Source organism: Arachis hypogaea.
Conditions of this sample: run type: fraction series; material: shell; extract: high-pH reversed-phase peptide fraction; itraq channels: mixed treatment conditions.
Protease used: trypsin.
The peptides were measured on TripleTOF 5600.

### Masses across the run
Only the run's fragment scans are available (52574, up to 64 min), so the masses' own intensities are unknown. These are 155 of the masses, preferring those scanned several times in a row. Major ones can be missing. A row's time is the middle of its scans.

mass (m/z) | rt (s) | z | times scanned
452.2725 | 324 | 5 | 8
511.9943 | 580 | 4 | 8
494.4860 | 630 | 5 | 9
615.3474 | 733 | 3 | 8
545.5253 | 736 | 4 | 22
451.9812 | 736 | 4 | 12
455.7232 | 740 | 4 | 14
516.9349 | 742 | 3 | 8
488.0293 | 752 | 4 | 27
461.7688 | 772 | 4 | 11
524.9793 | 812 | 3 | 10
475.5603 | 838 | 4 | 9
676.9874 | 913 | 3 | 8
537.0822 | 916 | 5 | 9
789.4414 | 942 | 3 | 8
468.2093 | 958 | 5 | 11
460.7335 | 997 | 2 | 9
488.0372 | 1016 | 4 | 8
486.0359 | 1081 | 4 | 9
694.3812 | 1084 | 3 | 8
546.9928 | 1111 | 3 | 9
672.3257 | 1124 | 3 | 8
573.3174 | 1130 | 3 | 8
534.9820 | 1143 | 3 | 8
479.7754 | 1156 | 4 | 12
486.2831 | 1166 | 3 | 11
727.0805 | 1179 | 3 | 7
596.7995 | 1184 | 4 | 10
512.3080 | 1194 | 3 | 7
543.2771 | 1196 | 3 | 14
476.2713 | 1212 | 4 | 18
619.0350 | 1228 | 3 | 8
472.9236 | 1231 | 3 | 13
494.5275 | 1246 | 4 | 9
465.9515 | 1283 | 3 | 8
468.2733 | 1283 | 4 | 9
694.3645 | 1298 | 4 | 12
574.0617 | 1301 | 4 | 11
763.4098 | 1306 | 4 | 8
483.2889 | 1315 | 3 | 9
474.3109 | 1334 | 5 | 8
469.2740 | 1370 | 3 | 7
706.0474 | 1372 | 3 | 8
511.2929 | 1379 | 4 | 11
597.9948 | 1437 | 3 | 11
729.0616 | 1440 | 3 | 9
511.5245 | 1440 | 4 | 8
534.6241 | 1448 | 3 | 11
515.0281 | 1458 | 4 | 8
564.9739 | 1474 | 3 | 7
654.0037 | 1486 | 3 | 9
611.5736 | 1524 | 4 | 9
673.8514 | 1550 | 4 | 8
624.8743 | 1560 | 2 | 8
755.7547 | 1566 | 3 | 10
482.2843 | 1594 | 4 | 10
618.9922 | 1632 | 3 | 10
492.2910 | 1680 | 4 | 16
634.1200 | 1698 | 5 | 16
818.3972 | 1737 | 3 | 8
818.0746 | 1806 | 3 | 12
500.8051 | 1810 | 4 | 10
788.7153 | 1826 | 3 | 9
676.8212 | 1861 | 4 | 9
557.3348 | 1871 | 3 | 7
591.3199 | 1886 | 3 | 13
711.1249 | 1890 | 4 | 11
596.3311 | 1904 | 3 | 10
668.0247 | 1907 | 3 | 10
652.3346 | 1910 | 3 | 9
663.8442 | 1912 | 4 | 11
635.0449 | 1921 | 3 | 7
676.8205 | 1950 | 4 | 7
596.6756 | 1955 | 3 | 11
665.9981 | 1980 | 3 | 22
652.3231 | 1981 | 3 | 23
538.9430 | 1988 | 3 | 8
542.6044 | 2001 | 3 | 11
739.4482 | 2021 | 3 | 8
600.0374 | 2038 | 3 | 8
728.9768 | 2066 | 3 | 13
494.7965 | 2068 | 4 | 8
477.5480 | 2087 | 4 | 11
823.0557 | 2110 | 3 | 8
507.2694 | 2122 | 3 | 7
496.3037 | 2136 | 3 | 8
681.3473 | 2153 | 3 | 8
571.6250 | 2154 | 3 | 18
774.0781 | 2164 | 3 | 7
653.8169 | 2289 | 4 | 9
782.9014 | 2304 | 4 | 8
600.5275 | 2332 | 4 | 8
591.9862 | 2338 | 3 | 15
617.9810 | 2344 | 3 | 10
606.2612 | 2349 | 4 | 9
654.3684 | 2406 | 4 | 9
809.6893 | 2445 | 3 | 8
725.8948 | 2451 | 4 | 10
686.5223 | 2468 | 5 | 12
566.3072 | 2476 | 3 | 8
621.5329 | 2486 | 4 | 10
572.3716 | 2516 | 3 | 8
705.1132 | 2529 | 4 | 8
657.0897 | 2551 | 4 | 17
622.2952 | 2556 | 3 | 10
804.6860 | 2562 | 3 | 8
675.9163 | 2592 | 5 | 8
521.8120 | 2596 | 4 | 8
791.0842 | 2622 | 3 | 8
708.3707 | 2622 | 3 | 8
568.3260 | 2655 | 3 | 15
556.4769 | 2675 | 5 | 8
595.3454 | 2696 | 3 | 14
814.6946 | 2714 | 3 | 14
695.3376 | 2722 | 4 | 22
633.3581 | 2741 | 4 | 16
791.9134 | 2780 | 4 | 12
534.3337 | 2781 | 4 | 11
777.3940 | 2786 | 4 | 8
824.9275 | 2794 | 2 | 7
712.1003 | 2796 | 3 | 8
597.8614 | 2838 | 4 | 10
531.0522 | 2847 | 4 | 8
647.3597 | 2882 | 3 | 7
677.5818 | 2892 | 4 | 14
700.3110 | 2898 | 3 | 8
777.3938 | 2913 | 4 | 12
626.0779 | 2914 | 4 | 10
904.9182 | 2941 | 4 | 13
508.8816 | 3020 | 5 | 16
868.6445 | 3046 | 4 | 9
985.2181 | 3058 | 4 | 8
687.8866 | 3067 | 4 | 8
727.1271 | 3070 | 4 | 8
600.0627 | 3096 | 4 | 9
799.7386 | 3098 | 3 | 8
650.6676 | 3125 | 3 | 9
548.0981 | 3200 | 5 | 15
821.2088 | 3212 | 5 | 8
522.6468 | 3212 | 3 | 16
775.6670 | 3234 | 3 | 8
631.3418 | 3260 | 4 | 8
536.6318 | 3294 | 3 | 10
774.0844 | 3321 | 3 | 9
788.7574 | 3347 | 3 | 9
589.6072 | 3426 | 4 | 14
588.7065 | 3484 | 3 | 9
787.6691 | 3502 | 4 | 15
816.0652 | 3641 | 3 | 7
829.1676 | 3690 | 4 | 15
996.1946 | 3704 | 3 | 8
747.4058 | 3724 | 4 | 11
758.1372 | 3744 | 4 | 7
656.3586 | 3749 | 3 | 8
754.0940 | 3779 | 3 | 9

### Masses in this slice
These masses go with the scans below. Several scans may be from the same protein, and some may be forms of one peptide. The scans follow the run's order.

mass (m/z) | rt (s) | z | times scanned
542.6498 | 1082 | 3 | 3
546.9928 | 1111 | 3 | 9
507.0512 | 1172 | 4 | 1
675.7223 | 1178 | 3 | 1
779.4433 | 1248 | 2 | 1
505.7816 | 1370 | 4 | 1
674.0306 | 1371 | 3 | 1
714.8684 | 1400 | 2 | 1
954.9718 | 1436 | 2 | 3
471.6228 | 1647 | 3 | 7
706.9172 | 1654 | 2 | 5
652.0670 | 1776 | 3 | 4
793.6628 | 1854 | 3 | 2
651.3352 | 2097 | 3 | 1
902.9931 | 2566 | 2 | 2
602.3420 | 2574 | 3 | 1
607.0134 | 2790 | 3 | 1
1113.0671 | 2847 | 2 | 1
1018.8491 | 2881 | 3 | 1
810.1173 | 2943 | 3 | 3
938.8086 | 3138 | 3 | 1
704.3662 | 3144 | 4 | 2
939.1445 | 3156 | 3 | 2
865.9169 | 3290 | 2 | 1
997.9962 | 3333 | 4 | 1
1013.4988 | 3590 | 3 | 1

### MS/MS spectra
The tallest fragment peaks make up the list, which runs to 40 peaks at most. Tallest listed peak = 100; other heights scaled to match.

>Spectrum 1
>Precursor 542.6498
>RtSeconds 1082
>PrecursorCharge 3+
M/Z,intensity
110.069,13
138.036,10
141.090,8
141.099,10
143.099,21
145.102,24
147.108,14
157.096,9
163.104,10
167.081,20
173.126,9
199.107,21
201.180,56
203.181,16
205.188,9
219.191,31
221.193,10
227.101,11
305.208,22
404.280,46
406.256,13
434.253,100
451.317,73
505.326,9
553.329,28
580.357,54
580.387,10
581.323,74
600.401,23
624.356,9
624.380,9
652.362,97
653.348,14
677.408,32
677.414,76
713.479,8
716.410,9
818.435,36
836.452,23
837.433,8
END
Peptide candidates:
1. (+304.21)-EFAPSIPEK(+304.21) [very high, 99%]
Peak identities: y(1) = 451.317; y(2) = 580.357; y(3) = 677.414; b(1) = 434.253; b(2) = 581.323; b(3) = 652.362; b(5) = 836.452; b(5)-H2O = 818.435; a(1) = 406.256; a(2) = 553.329; a(3) = 624.356; int PE-CO = 199.107; int PE = 227.101

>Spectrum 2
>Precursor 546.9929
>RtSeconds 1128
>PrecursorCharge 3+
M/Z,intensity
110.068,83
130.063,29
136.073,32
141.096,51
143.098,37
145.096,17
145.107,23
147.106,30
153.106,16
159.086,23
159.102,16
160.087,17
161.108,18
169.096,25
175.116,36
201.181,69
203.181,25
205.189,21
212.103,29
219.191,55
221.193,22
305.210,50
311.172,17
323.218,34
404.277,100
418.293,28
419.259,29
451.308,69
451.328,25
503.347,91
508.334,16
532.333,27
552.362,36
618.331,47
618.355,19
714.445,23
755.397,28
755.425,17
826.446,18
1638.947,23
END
Peptide candidates:
1. (+304.21)-VVPNVAHGWTVR [very high, 99%]
Peak identities: y(1) = 175.116; y(5) = 618.331; y(6) = 755.397; y(7) = 826.446; b(1) = 404.277; b(2) = 503.347; b(4) = 714.445; int VPN = 311.172; immonium H = 110.068; whole tag = 305.210

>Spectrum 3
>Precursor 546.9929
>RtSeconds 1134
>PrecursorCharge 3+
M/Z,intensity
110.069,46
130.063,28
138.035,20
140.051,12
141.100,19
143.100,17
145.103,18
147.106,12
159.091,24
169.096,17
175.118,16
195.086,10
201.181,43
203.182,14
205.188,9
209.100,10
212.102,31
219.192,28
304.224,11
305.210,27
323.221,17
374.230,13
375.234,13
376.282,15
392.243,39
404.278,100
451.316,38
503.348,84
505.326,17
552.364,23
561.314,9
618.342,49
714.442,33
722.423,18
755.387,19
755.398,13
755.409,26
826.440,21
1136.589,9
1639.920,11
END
The same precursor as scan 2 and at about the same time. Recurring here: scan 2's b(1), b(2), b(4), y(1), y(5), y(6) and y(7).
Peptide candidates:
1. (+304.21)-VVPNVAHGWTVR [very high, 99%]
Peak identities: y(1) = 175.118; y(3) = 375.234; y(4) = 561.314; y(5) = 618.342; y(6) = 755.398; y(7) = 826.440; y(10) = 1136.589; b(1) = 404.278; b(2) = 503.348; b(4) = 714.442; a(1) = 376.282; int HG = 195.086; int PN = 212.102; immonium H = 110.069; immonium W = 159.091; whole tag = 305.210

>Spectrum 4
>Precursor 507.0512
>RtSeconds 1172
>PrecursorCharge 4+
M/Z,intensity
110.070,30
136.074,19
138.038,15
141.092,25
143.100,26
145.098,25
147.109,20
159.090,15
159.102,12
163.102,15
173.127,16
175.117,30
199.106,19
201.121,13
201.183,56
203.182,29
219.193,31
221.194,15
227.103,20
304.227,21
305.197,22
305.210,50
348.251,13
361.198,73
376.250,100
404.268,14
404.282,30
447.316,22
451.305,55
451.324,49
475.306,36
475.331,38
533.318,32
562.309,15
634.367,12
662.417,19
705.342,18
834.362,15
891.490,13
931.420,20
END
Peptide candidates:
1. (+304.21)-VETSTSLVLEPNK(+304.21) [high, 90%]
Peak identities: y(1) = 451.324; y(3) = 662.417; b(1) = 404.282; b(2) = 533.318; b(3) = 634.367

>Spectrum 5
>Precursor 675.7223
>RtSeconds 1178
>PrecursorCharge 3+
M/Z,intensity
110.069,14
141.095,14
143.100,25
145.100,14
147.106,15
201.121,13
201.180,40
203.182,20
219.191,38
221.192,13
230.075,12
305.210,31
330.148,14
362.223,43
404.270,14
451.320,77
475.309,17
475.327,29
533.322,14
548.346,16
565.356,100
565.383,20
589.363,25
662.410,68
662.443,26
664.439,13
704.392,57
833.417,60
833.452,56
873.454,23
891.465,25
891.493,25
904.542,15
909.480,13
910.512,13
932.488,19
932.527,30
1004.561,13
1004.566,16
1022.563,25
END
Same neutral mass as scan 4, in a different charge state and at about the same time. Shared peaks include scan 4's b(2), y(1) and y(3).
Peptide candidates:
1. (+304.21)-VETSTSLVLEPNK(+304.21) [very high, 99%]
Peak identities: y(1) = 451.320; y(2) = 565.356; y(3) = 662.410; y(5) = 904.542; b(2) = 533.322; b(6) = 909.480; b(7) = 1022.563; b(6)-H2O = 891.465; b(7)-H2O = 1004.561; whole tag = 305.210

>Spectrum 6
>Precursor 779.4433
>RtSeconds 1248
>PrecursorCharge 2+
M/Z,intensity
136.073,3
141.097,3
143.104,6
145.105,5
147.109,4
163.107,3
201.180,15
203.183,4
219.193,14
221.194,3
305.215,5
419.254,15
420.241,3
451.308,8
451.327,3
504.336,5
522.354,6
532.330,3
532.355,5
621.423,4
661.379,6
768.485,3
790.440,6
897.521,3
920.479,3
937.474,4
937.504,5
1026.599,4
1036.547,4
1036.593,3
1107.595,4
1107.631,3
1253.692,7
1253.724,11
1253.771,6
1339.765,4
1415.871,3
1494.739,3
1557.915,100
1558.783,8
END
Peptide candidates:
1. (+304.21)-NIEEFVAK(+304.21) [very high, 99%]
Peak identities: y(1) = 451.327; y(2) = 522.354; y(3) = 621.423; y(4) = 768.485; y(5) = 897.521; b(1) = 419.254; b(2) = 532.330; b(3) = 661.379; b(4) = 790.440; b(5) = 937.504; b(6) = 1036.547; b(7) = 1107.595; b(5)-NH3 = 920.479; a(2) = 504.336

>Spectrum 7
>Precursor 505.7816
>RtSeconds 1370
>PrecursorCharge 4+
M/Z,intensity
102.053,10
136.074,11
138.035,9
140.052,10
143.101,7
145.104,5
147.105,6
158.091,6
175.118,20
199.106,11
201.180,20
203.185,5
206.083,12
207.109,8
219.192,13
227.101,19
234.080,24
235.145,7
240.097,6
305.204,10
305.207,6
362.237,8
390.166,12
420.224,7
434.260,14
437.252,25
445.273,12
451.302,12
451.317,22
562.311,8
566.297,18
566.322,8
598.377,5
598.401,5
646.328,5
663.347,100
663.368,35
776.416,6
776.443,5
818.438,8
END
Peptide candidates:
1. (+304.21)-EQQQISFQEFK(+304.21) [high, 90%]
Peak identities: y(1) = 451.317; y(2) = 598.377; b(1) = 434.260; b(2) = 562.311; b(4) = 818.438

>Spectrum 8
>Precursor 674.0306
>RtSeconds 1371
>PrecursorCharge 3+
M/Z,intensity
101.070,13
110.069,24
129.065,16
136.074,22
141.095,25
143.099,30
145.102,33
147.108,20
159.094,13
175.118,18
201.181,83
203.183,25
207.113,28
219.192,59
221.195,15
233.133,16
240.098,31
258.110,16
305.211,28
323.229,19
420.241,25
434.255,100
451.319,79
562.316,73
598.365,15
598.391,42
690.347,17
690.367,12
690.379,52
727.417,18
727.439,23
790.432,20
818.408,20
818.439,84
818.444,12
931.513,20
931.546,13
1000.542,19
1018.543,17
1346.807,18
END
The same neutral mass as scan 7, in a different charge state and at about the same time. Shared peaks include scan 7's b(1), b(2), b(4), y(1) and y(2).
Peptide candidates:
1. (+304.21)-EQQQISFQEFK(+304.21) [very high, 99%]
Peak identities: y(1) = 451.319; y(2) = 598.391; y(3) = 727.439; b(1) = 434.255; b(2) = 562.316; b(3) = 690.367; b(4) = 818.439; b(5) = 931.513; b(6) = 1018.543; b(6)-H2O = 1000.542; a(4) = 790.432; immonium Q = 101.070; whole tag = 305.211

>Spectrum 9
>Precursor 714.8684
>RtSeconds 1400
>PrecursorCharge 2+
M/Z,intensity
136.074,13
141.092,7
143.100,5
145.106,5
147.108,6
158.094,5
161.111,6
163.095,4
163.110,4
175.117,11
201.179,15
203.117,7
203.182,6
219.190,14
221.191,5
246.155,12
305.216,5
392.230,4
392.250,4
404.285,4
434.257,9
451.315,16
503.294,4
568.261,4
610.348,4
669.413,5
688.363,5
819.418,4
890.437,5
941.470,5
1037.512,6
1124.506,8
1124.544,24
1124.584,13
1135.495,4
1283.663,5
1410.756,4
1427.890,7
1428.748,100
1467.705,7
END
Peptide candidates:
1. (+304.21)-SFAMAELEAR [very high, 99%]
Peak identities: y(1) = 175.117; y(2) = 246.155; y(6) = 688.363; y(7) = 819.418; y(8) = 890.437; y(9) = 1037.512; b(1) = 392.250; b(3) = 610.348; b(6) = 941.470; y(1)-NH3 = 158.094; parent = 1428.748

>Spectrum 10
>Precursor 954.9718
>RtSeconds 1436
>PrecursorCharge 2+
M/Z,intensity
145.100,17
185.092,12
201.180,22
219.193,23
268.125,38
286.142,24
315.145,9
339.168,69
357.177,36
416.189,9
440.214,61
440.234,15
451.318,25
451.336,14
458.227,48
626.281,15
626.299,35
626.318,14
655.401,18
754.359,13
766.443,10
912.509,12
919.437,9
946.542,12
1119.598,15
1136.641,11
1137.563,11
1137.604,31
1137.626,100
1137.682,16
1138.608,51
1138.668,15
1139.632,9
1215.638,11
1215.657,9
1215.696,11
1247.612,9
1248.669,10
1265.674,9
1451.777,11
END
Peptide candidates:
1. (+42.01)-AATATWQPQEQGFK(+304.21) [very high, 99%]
Peak identities: y(1) = 451.318; y(3) = 655.401; y(5) = 912.509; y(7) = 1137.626; y(8) = 1265.674; y(9) = 1451.777; b(2) = 185.092; b(3) = 286.142; b(4) = 357.177; b(5) = 458.227; y(4)-NH3 = 766.443; y(7)-H2O = 1119.598; y(8)-NH3 = 1248.669; b(3)-H2O = 268.125; b(4)-H2O = 339.168; b(5)-H2O = 440.214; b(6)-H2O = 626.299; b(7)-H2O = 754.359; int WQ = 315.145

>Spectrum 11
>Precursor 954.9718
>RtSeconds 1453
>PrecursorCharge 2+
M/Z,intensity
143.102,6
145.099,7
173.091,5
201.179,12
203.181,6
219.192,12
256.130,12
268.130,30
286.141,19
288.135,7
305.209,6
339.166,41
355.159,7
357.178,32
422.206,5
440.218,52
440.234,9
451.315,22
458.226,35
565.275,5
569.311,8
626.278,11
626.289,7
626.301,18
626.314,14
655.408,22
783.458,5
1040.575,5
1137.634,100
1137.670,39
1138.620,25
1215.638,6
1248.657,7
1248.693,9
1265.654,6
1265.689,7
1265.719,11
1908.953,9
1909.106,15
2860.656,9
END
The same precursor as scan 10 and at about the same time. Recurring here: that scan's b(3), b(4), b(5), y(1), y(3), y(7) and y(8).
Peptide candidates:
1. (+42.01)-AATATWQPQEQGFK(+304.21) [very high, 99%]
Peak identities: y(1) = 451.315; y(3) = 655.408; y(4) = 783.458; y(6) = 1040.575; y(7) = 1137.634; y(7)++ = 569.311; y(8) = 1265.689; b(3) = 286.141; b(4) = 357.178; b(5) = 458.226; y(8)-NH3 = 1248.657; b(3)-H2O = 268.130; b(4)-H2O = 339.166; b(5)-H2O = 440.218; b(6)-H2O = 626.289; int AT-CO = 145.099; int AT = 173.091; int TW = 288.135; int PQE = 355.159

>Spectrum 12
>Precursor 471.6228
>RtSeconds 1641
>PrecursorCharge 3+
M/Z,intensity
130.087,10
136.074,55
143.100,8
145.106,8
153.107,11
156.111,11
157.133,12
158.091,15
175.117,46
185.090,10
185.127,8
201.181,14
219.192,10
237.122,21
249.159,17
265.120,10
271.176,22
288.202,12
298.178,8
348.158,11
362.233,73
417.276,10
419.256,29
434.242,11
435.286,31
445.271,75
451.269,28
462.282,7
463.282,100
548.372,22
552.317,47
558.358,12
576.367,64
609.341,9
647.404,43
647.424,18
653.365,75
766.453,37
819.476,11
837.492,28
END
Peptide candidates:
1. (+304.21)-GTIALTTYLR [very high, 99%]
Peak identities: y(1) = 175.117; y(2) = 288.202; y(3) = 451.269; y(4) = 552.317; y(5) = 653.365; y(6) = 766.453; y(7) = 837.492; b(1) = 362.233; b(2) = 463.282; b(3) = 576.367; b(4) = 647.404; y(1)-NH3 = 158.091; y(2)-NH3 = 271.176; y(3)-NH3 = 434.242; y(7)-H2O = 819.476; b(2)-H2O = 445.271; b(3)-H2O = 558.358; a(2) = 435.286; a(3) = 548.372; int IA-CO = 157.133; int IA = 185.127; int TY-CO = 237.122; int TY = 265.120; immonium Y = 136.074

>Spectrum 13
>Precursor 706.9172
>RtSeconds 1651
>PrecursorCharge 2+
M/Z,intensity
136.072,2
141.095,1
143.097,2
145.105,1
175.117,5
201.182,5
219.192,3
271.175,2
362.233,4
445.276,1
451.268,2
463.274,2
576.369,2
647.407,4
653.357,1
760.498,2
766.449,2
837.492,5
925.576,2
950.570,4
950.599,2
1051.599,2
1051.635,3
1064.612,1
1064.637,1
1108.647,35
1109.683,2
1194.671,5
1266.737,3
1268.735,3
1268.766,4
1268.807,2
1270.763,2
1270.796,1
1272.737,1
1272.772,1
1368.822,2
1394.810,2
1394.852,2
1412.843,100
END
The same neutral mass as scan 12, in a different charge state and at about the same time. The peaks in common include that scan's b(2), b(3), b(4), y(1), y(3), y(5), y(6) and y(7).
Peptide candidates:
1. (+304.21)-GTIALTTYLR [very high, 99%]
Peak identities: y(1) = 175.117; y(3) = 451.268; y(5) = 653.357; y(6) = 766.449; y(7) = 837.492; y(8) = 950.570; y(9) = 1051.599; b(1) = 362.233; b(2) = 463.274; b(3) = 576.369; b(4) = 647.407; b(5) = 760.498; y(2)-NH3 = 271.175; b(2)-H2O = 445.276; parent = 1412.843

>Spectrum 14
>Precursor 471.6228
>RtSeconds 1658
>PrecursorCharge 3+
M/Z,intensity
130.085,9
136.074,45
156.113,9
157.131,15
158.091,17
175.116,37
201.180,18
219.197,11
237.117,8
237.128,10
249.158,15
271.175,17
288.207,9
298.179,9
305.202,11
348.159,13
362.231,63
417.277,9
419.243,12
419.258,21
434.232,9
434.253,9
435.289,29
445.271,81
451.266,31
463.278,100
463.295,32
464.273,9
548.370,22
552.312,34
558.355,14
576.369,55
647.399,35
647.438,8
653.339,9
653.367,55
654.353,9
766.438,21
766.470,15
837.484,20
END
Same precursor as scan 12 and at about the same time. The peaks in common include scan 12's b(4), y(1), y(2), y(3), y(4), y(5), y(6) and y(7).
Peptide candidates:
1. (+304.21)-GTIALTTYLR [very high, 99%]
Peak identities: y(1) = 175.116; y(2) = 288.207; y(3) = 451.266; y(4) = 552.312; y(5) = 653.367; y(6) = 766.438; y(7) = 837.484; y(7)++ = 419.243; b(1) = 362.231; b(2) = 463.278; b(3) = 576.369; b(4) = 647.399; y(1)-NH3 = 158.091; y(2)-NH3 = 271.175; y(3)-NH3 = 434.232; b(2)-H2O = 445.271; b(3)-H2O = 558.355; a(2) = 435.289; a(3) = 548.370; immonium Y = 136.074

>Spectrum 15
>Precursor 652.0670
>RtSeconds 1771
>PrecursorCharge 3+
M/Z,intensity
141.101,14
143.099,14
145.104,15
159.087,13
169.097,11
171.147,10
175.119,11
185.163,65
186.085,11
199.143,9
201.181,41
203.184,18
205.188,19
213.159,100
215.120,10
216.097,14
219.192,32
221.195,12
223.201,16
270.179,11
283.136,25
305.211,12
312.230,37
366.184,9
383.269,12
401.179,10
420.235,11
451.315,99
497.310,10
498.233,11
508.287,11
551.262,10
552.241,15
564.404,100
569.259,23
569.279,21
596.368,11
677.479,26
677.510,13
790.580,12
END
Peptide candidates:
1. VLVVANPANTNALILK(+304.21) [high, 90%]
Peak identities: y(1) = 451.315; y(2) = 564.404; y(3) = 677.479; y(4) = 790.580; b(2) = 213.159; b(3) = 312.230; b(6) = 596.368; a(2) = 185.163; int PA-CO = 141.101; int PA = 169.097; int VV-CO = 171.147; int AN = 186.085; int VV = 199.143; int NT = 216.097; int VVA = 270.179; int ANTN = 401.179; whole tag = 305.211

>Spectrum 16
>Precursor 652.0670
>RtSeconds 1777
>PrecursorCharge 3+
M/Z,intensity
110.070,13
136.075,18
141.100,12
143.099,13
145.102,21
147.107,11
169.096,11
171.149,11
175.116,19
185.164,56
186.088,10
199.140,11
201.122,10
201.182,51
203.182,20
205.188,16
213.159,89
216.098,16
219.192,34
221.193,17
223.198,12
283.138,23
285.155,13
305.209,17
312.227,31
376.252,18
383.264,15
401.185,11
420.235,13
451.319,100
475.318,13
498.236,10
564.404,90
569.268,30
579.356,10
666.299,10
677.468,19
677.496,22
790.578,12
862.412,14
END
Same precursor as scan 15 and at about the same time. Recurring here: scan 15's b(2), b(3), y(1), y(2) and y(4).
Peptide candidates:
1. VLVVANPANTNALILK(+304.21) [high, 90%]
Peak identities: y(1) = 451.319; y(2) = 564.404; y(3) = 677.496; y(4) = 790.578; b(2) = 213.159; b(3) = 312.227; b(6)-NH3 = 579.356; a(2) = 185.164; int PA = 169.096; int AN = 186.088; int NT = 216.098; int VAN = 285.155; int LVVA = 383.264; int PANTNA = 569.268

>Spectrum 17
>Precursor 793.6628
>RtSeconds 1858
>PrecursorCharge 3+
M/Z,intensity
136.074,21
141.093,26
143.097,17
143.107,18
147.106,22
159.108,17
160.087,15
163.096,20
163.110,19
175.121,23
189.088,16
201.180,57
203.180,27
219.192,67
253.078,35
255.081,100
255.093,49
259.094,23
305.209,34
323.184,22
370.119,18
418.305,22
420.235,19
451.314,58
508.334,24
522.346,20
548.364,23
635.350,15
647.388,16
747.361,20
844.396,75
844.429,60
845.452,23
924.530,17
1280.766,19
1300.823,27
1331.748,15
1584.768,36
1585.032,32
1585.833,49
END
Peptide candidates: unknown

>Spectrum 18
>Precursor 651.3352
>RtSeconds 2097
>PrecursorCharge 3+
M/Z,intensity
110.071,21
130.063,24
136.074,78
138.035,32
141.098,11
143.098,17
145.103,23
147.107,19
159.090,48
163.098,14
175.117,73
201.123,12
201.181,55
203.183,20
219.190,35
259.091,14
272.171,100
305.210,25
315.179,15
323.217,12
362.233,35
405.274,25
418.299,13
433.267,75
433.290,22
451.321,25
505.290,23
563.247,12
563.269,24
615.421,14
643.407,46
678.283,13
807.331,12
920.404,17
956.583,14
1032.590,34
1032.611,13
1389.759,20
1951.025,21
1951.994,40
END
Peptide candidates:
1. (+304.21)-RLTLEDLEDSWDR [high, 90%]
Peak identities: y(1) = 175.117; y(4) = 563.247; y(5) = 678.283; y(6) = 807.331; y(7) = 920.404; b(6) = 1032.590; b(9) = 1389.759; parent = 1951.994; immonium W = 159.090; whole tag = 305.210

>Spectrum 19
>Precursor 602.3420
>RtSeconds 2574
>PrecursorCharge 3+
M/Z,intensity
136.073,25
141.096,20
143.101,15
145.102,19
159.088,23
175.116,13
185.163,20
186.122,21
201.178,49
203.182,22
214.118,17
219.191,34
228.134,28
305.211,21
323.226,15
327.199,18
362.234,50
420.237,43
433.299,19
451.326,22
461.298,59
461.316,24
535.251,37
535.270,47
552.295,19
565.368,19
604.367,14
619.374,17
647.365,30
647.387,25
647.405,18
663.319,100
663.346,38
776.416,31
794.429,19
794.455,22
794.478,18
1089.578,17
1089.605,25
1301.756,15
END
Peptide candidates:
1. (+304.21)-GVWFFEGLNK(+304.21) [very high, 99%]
Peak identities: y(1) = 451.326; y(2) = 565.368; b(1) = 362.234; b(2) = 461.298; b(3) = 647.387; b(4) = 794.455

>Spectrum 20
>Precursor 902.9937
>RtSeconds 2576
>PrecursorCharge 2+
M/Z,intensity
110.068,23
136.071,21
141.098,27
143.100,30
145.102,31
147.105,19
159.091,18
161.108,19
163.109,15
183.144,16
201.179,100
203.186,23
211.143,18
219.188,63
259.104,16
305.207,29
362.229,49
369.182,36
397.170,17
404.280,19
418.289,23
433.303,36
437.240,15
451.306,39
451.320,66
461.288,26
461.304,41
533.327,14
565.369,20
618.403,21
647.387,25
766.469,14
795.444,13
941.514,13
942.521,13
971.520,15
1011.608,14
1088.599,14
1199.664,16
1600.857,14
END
The same neutral mass as scan 19, in a different charge state and at about the same time. Recurring here: that scan's b(1), b(2), b(3), y(1) and y(2).
Peptide candidates:
1. (+304.21)-GVWFFEGLNK(+304.21) [very high, 99%]
Peak identities: y(1) = 451.320; y(2) = 565.369; b(1) = 362.229; b(2) = 461.304; b(3) = 647.387; b(5) = 941.514; a(2) = 433.303; immonium W = 159.091; b(5) isotope = 942.521

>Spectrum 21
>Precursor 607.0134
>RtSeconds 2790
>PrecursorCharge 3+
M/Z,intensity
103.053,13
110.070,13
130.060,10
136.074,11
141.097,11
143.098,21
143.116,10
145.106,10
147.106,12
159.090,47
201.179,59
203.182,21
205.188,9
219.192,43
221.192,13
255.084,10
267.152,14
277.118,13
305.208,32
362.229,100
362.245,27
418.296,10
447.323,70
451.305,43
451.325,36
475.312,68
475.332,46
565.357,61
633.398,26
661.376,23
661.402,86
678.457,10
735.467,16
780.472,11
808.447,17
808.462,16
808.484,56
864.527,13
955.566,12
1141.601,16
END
Peptide candidates:
1. (+304.21)-GIWFFEGLNK(+304.21) [very high, 99%]
Peak identities: y(1) = 451.325; y(2) = 565.357; y(3) = 678.457; y(4) = 735.467; b(1) = 362.229; b(2) = 475.312; b(3) = 661.402; b(4) = 808.462; b(7) = 1141.601; a(2) = 447.323; a(3) = 633.398; a(4) = 780.472; int FE = 277.118; immonium W = 159.090

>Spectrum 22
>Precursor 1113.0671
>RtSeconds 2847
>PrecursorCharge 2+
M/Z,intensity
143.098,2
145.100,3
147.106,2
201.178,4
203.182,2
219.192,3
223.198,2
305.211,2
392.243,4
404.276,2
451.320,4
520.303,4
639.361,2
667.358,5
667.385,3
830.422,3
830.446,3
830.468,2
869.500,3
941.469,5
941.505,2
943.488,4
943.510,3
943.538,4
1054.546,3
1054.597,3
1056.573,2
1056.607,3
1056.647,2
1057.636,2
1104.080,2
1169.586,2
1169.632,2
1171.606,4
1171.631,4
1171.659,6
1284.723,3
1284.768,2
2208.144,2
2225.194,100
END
Peptide candidates:
1. (+304.21)-SQFYLLDIGSC(+57.02)WK(+304.21) [low, 50%]
2. (+304.21)-SQFYLIDIGSC(+57.02)WK(+304.21) [low, 50%]
The I/L forms fit the peaks equally well.
Peak identities (best match): y(1) = 451.320; y(5) = 941.469; y(6) = 1054.546; y(7) = 1169.586; b(1) = 392.243; b(2) = 520.303; b(3) = 667.385; b(4) = 830.446; b(5) = 943.510; b(6) = 1056.607; b(7) = 1171.631; b(8) = 1284.723; parent-H2O++ = 1104.080; parent = 2225.194; whole tag = 305.211

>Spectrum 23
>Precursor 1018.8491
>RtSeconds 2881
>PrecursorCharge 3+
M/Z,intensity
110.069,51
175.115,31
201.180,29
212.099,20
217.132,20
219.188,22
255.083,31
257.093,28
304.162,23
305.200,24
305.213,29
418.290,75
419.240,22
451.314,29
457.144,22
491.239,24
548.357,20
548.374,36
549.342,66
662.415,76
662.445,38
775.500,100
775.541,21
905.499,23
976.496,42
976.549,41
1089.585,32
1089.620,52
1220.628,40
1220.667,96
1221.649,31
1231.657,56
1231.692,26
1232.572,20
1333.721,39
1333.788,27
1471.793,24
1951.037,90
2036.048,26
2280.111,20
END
Peptide candidates:
1. (+304.21)-IMLLPEDDPNAAHIMIATGTGVAPFR [high, 90%]
Peak identities: y(3) = 419.240; y(9) = 905.499; y(11) = 1089.620; y(12) = 1220.628; y(13) = 1333.721; y(22) = 2280.111; b(1) = 418.290; b(2) = 549.342; b(3) = 662.415; b(4) = 775.500; b(8) = 1231.657; int PNAAH = 491.239; immonium H = 110.069; whole tag = 305.213

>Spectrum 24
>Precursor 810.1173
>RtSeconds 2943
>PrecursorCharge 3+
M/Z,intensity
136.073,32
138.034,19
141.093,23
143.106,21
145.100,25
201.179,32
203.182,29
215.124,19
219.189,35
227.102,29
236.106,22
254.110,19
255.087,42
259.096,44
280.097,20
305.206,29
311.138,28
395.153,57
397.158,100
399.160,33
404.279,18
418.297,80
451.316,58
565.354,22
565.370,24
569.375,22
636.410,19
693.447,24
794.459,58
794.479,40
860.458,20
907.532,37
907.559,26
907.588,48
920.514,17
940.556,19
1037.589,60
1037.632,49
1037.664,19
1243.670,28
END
Peptide candidates:
1. (+304.21)-LFATGIPSSAAAPEIEAPLLR [high, 90%]
Peak identities: y(5) = 569.375; y(8) = 940.556; y(9) = 1037.589; b(1) = 418.297; b(2) = 565.370; b(3) = 636.410; b(5) = 794.479; b(6) = 907.559

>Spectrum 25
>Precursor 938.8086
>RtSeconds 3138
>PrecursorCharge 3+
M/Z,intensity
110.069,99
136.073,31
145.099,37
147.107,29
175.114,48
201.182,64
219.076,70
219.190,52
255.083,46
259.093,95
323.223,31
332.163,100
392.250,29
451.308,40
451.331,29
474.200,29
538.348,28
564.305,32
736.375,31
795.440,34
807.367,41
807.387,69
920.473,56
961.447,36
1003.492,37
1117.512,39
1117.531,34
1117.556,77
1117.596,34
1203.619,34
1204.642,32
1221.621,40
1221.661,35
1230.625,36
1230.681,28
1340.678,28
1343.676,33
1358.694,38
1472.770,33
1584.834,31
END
Peptide candidates:
1. (+304.21)-SGDGGEITVTHLLLGVWAQEGSAGR [high, 90%]
Peak identities: y(9) = 961.447; y(11) = 1117.531; y(12) = 1230.625; b(1) = 392.250; b(6) = 807.387; b(7) = 920.473; b(10) = 1221.621; b(11) = 1358.694; b(12)++ = 736.375; b(13) = 1584.834; y(22)-NH3++ = 1117.596; b(8)-H2O = 1003.492; b(10)-H2O = 1203.619; b(11)-H2O = 1340.678; b(21)-NH3++ = 1204.642; immonium H = 110.069

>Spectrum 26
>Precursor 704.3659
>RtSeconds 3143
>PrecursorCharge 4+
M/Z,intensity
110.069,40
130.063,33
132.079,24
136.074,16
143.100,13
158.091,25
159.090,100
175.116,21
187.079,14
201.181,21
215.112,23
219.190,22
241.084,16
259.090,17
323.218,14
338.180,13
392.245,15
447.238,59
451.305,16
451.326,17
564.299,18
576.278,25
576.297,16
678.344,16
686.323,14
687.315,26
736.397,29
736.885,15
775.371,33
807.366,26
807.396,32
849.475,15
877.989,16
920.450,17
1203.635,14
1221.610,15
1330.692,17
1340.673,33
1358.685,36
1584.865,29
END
The same neutral mass as scan 25, at another charge and at about the same time. Shared peaks include scan 25's b(1), b(10), b(11) and b(13).
Peptide candidates:
1. (+304.21)-SGDGGEITVTHLLLGVWAQEGSAGR [very high, 99%]
Peak identities: y(1) = 175.116; y(5) = 447.238; y(6) = 576.278; y(8) = 775.371; b(1) = 392.245; b(3) = 564.299; b(5) = 678.344; b(6) = 807.366; b(7) = 920.450; b(10) = 1221.610; b(11) = 1358.685; b(12)++ = 736.397; b(13) = 1584.865; b(14)++ = 849.475; b(15)++ = 877.989; y(1)-NH3 = 158.091; y(2)-NH3 = 215.112; y(7)-H2O = 686.323; y(7)-NH3 = 687.315; b(10)-H2O = 1203.635; b(11)-H2O = 1340.673; a(11) = 1330.692; immonium H = 110.069; immonium W = 159.090

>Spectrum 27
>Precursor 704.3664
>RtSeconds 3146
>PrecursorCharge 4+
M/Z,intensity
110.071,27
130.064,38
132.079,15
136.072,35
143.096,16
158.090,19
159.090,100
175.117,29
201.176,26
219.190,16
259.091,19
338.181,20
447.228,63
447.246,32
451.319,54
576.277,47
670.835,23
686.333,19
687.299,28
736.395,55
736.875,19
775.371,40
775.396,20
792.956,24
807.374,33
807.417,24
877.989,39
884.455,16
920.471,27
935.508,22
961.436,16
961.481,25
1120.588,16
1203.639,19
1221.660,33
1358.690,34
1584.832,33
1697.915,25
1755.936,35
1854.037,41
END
The same precursor as scan 26 and at about the same time. Recurring here: scan 26's b(11), b(12)++, b(13), b(15)++, y(1), y(5), y(6) and y(8).
Peptide candidates:
1. (+304.21)-SGDGGEITVTHLLLGVWAQEGSAGR [very high, 99%]
Peak identities: y(1) = 175.117; y(5) = 447.228; y(6) = 576.277; y(8) = 775.371; y(9) = 961.436; b(6) = 807.374; b(7) = 920.471; b(9) = 1120.588; b(11) = 1358.690; b(12)++ = 736.395; b(13) = 1584.832; b(14) = 1697.915; b(15)++ = 877.989; b(16) = 1854.037; y(1)-NH3 = 158.090; y(7)-H2O = 686.333; y(7)-NH3 = 687.299; b(10)-H2O = 1203.639; b(11)-H2O++ = 670.835; int VTH = 338.181; immonium H = 110.071; immonium W = 159.090

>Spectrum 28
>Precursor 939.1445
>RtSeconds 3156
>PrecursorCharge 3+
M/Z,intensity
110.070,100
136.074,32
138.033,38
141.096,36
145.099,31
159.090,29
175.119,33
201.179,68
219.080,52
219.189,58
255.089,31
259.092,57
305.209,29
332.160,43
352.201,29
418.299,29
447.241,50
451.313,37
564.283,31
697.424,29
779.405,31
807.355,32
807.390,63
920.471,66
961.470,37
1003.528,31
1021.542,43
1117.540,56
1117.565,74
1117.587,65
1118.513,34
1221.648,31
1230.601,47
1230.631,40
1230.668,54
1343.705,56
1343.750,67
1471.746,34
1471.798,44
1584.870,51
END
Peptide candidates:
1. (+304.21)-SGDGGEITVTHLLLGVWAQEGSAGR as its M+1 isotope [high, 90%]
Peak identities: y(1) = 175.119; y(11) = 1117.540; y(12) = 1230.631; y(13) = 1343.705; b(3) = 564.283; b(6) = 807.390; b(7) = 920.471; b(10) = 1221.648; b(12) = 1471.746; b(13) = 1584.870; y(22)-NH3++ = 1117.587; int THL = 352.201; immonium H = 110.070; immonium W = 159.090

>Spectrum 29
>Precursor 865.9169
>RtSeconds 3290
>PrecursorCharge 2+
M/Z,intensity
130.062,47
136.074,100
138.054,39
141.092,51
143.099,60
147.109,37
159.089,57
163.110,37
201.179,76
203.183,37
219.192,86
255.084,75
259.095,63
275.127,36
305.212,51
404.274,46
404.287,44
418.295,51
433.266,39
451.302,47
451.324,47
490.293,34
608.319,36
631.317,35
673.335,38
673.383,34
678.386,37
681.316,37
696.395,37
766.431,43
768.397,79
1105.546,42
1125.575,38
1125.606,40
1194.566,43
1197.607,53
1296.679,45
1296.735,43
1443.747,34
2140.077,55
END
Peptide candidates: not identified

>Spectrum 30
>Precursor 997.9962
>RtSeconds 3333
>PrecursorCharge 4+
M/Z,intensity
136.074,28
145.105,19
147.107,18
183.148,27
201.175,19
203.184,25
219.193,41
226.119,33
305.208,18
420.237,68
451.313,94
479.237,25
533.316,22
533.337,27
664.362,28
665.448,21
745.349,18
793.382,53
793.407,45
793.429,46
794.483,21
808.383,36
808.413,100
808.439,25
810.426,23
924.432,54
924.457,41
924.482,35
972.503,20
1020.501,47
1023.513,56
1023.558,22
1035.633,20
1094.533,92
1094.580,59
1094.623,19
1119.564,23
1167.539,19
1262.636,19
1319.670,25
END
Peptide candidates:
1. (+304.21)-DIMEMVAPAGPMYQAGTLSGN(+0.98)PLAMTAGIETLK(+304.21) as its M+1 isotope [low, 60%]
2. (+304.21)-DIMEMVAPAGPMYQ(+0.98)AGTLSGNPLAMTAGIETLK(+304.21) as its M+1 isotope [very low, 15%]
3. (+304.21)-DIMEMVAPAGPMYQ(+0.98)AGTLSGN(+0.98)PLAMTAGIETLK(+304.21) [very low, 10%]
4. another sequence or form [very low, 15%]
The 1 Da shift has two readings: isotope or deamidation.
Peak identities (best match): y(1) = 451.313; y(3) = 665.448; y(4) = 794.483; y(7) = 1035.633; b(1) = 420.237; b(2) = 533.316; b(3) = 664.362; b(4) = 793.407; b(5) = 924.457; b(6) = 1023.513; b(7) = 1094.533; b(9) = 1262.636; b(10) = 1319.670; int PAG = 226.119; immonium Y = 136.074

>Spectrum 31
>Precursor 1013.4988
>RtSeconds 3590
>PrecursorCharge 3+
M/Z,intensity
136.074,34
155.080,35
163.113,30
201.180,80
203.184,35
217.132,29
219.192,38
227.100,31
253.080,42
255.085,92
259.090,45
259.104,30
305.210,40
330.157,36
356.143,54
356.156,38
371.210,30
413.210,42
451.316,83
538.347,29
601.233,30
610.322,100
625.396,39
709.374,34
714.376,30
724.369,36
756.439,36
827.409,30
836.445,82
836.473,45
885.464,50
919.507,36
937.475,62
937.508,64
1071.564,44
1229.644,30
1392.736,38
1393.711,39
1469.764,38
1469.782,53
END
Peptide candidates:
1. (+304.21)-DGPYVTPEEAVAIYTTTVHWLESR [low, 60%]
2. another sequence or form [low, 40%]
Peak identities: y(6) = 827.409; y(10) = 1229.644; b(5) = 836.445; b(6) = 937.508; immonium Y = 136.074

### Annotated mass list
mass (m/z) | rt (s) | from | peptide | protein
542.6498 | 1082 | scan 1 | (+304.21)-EFAPSIPEK(+304.21) | malate dehydrogenase (A0A444XPX7)
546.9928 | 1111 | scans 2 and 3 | (+304.21)-VVPNVAHGWTVR | Dienelactone hydrolase domain-containing protein (A0A445AXA6)
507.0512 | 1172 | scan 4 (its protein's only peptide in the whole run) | (+304.21)-VETSTSLVLEPNK(+304.21) | Trafficking protein particle complex subunit 11 domain-containing protein (A0A445EU04) (rests on one peptide)
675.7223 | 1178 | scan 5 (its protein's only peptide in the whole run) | (+304.21)-VETSTSLVLEPNK(+304.21) | Trafficking protein particle complex subunit 11 domain-containing protein (A0A445EU04) (rests on one peptide)
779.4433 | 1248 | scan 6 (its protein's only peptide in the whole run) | (+304.21)-NIEEFVAK(+304.21) | Glycosyltransferase (A0A444X8N1) (rests on one peptide)
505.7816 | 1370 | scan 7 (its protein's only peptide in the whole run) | (+304.21)-EQQQISFQEFK(+304.21) | AAA+ ATPase domain-containing protein (A0A445E465) (rests on one peptide)
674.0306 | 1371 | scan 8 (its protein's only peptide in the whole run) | (+304.21)-EQQQISFQEFK(+304.21) | AAA+ ATPase domain-containing protein (A0A445E465) (rests on one peptide)
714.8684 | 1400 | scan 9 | (+304.21)-SFAMAELEAR | Clp R domain-containing protein (A0A445D4R1)
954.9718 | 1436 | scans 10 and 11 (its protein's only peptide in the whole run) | (+42.01)-AATATWQPQEQGFK(+304.21) | Importin N-terminal domain-containing protein (A0A444XUK2) (rests on one peptide)
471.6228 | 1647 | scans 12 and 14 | (+304.21)-GTIALTTYLR | 60S ribosomal protein (A0A444YI37)
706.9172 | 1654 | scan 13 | (+304.21)-GTIALTTYLR | 60S ribosomal protein (A0A444YI37)
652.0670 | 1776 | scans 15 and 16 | VLVVANPANTNALILK(+304.21) | malate dehydrogenase (A0A444XPX7)
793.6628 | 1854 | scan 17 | unassigned | -
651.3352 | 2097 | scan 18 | (+304.21)-RLTLEDLEDSWDR | MPN domain-containing protein (A0A445CIN5)
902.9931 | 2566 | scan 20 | (+304.21)-GVWFFEGLNK(+304.21) | a variant or close relative of Alpha/beta hydrolase fold-3 domain-containing protein (A0A445D803)
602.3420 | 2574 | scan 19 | (+304.21)-GVWFFEGLNK(+304.21) | a variant or close relative of Alpha/beta hydrolase fold-3 domain-containing protein (A0A445D803)
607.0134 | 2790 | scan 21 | (+304.21)-GIWFFEGLNK(+304.21) | Alpha/beta hydrolase fold-3 domain-containing protein (A0A445D803)
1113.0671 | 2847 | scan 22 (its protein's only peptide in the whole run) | (+304.21)-SQFYLLDIGSC(+57.02)WK(+304.21) (I or L uncertain) | DUF7705 domain-containing protein (A0A444YJ11) (rests on one peptide)
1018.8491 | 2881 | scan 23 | (+304.21)-IMLLPEDDPNAAHIMIATGTGVAPFR | Ferredoxin--NADP reductase, chloroplastic (A0A444WPH6)
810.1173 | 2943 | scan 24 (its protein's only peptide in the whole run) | (+304.21)-LFATGIPSSAAAPEIEAPLLR | Copper transport protein (A0A444X6C0) (rests on one peptide)
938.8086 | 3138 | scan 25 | (+304.21)-SGDGGEITVTHLLLGVWAQEGSAGR | Clp R domain-containing protein (A0A445D4R1)
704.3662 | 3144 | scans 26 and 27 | (+304.21)-SGDGGEITVTHLLLGVWAQEGSAGR | Clp R domain-containing protein (A0A445D4R1)
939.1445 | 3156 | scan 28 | (+304.21)-SGDGGEITVTHLLLGVWAQEGSAGR as its M+1 isotope | Clp R domain-containing protein (A0A445D4R1)
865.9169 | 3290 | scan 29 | unassigned | -
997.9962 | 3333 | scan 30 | (+304.21)-DIMEMVAPAGPMYQAGTLSGN(+0.98)PLAMTAGIETLK(+304.21) as its M+1 isotope (uncertain) | glutamate-1-semialdehyde 2,1-aminomutase (A0A445E3R9)
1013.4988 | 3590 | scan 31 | (+304.21)-DGPYVTPEEAVAIYTTTVHWLESR (uncertain) | MPN domain-containing protein (A0A445CIN5), if the peptide is right

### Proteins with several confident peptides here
- Scans 1, 15 and 16: 2 peptides of malate dehydrogenase (Ahy_B09g097821, A0A444XPX7). These scans cover residues 127-151 of its 420 residues.
- Scans 9, 25, 26, 27 and 28: 2 peptides of Clp R domain-containing protein (Ahy_A05g023880, A0A445D4R1). These scans cover residues 92-101 and 214-238 of its 270 residues.
- Scans 19, 20 and 21: 2 peptides of Alpha/beta hydrolase fold-3 domain-containing protein (Ahy_A05g025002, A0A445D803) or of its close relatives.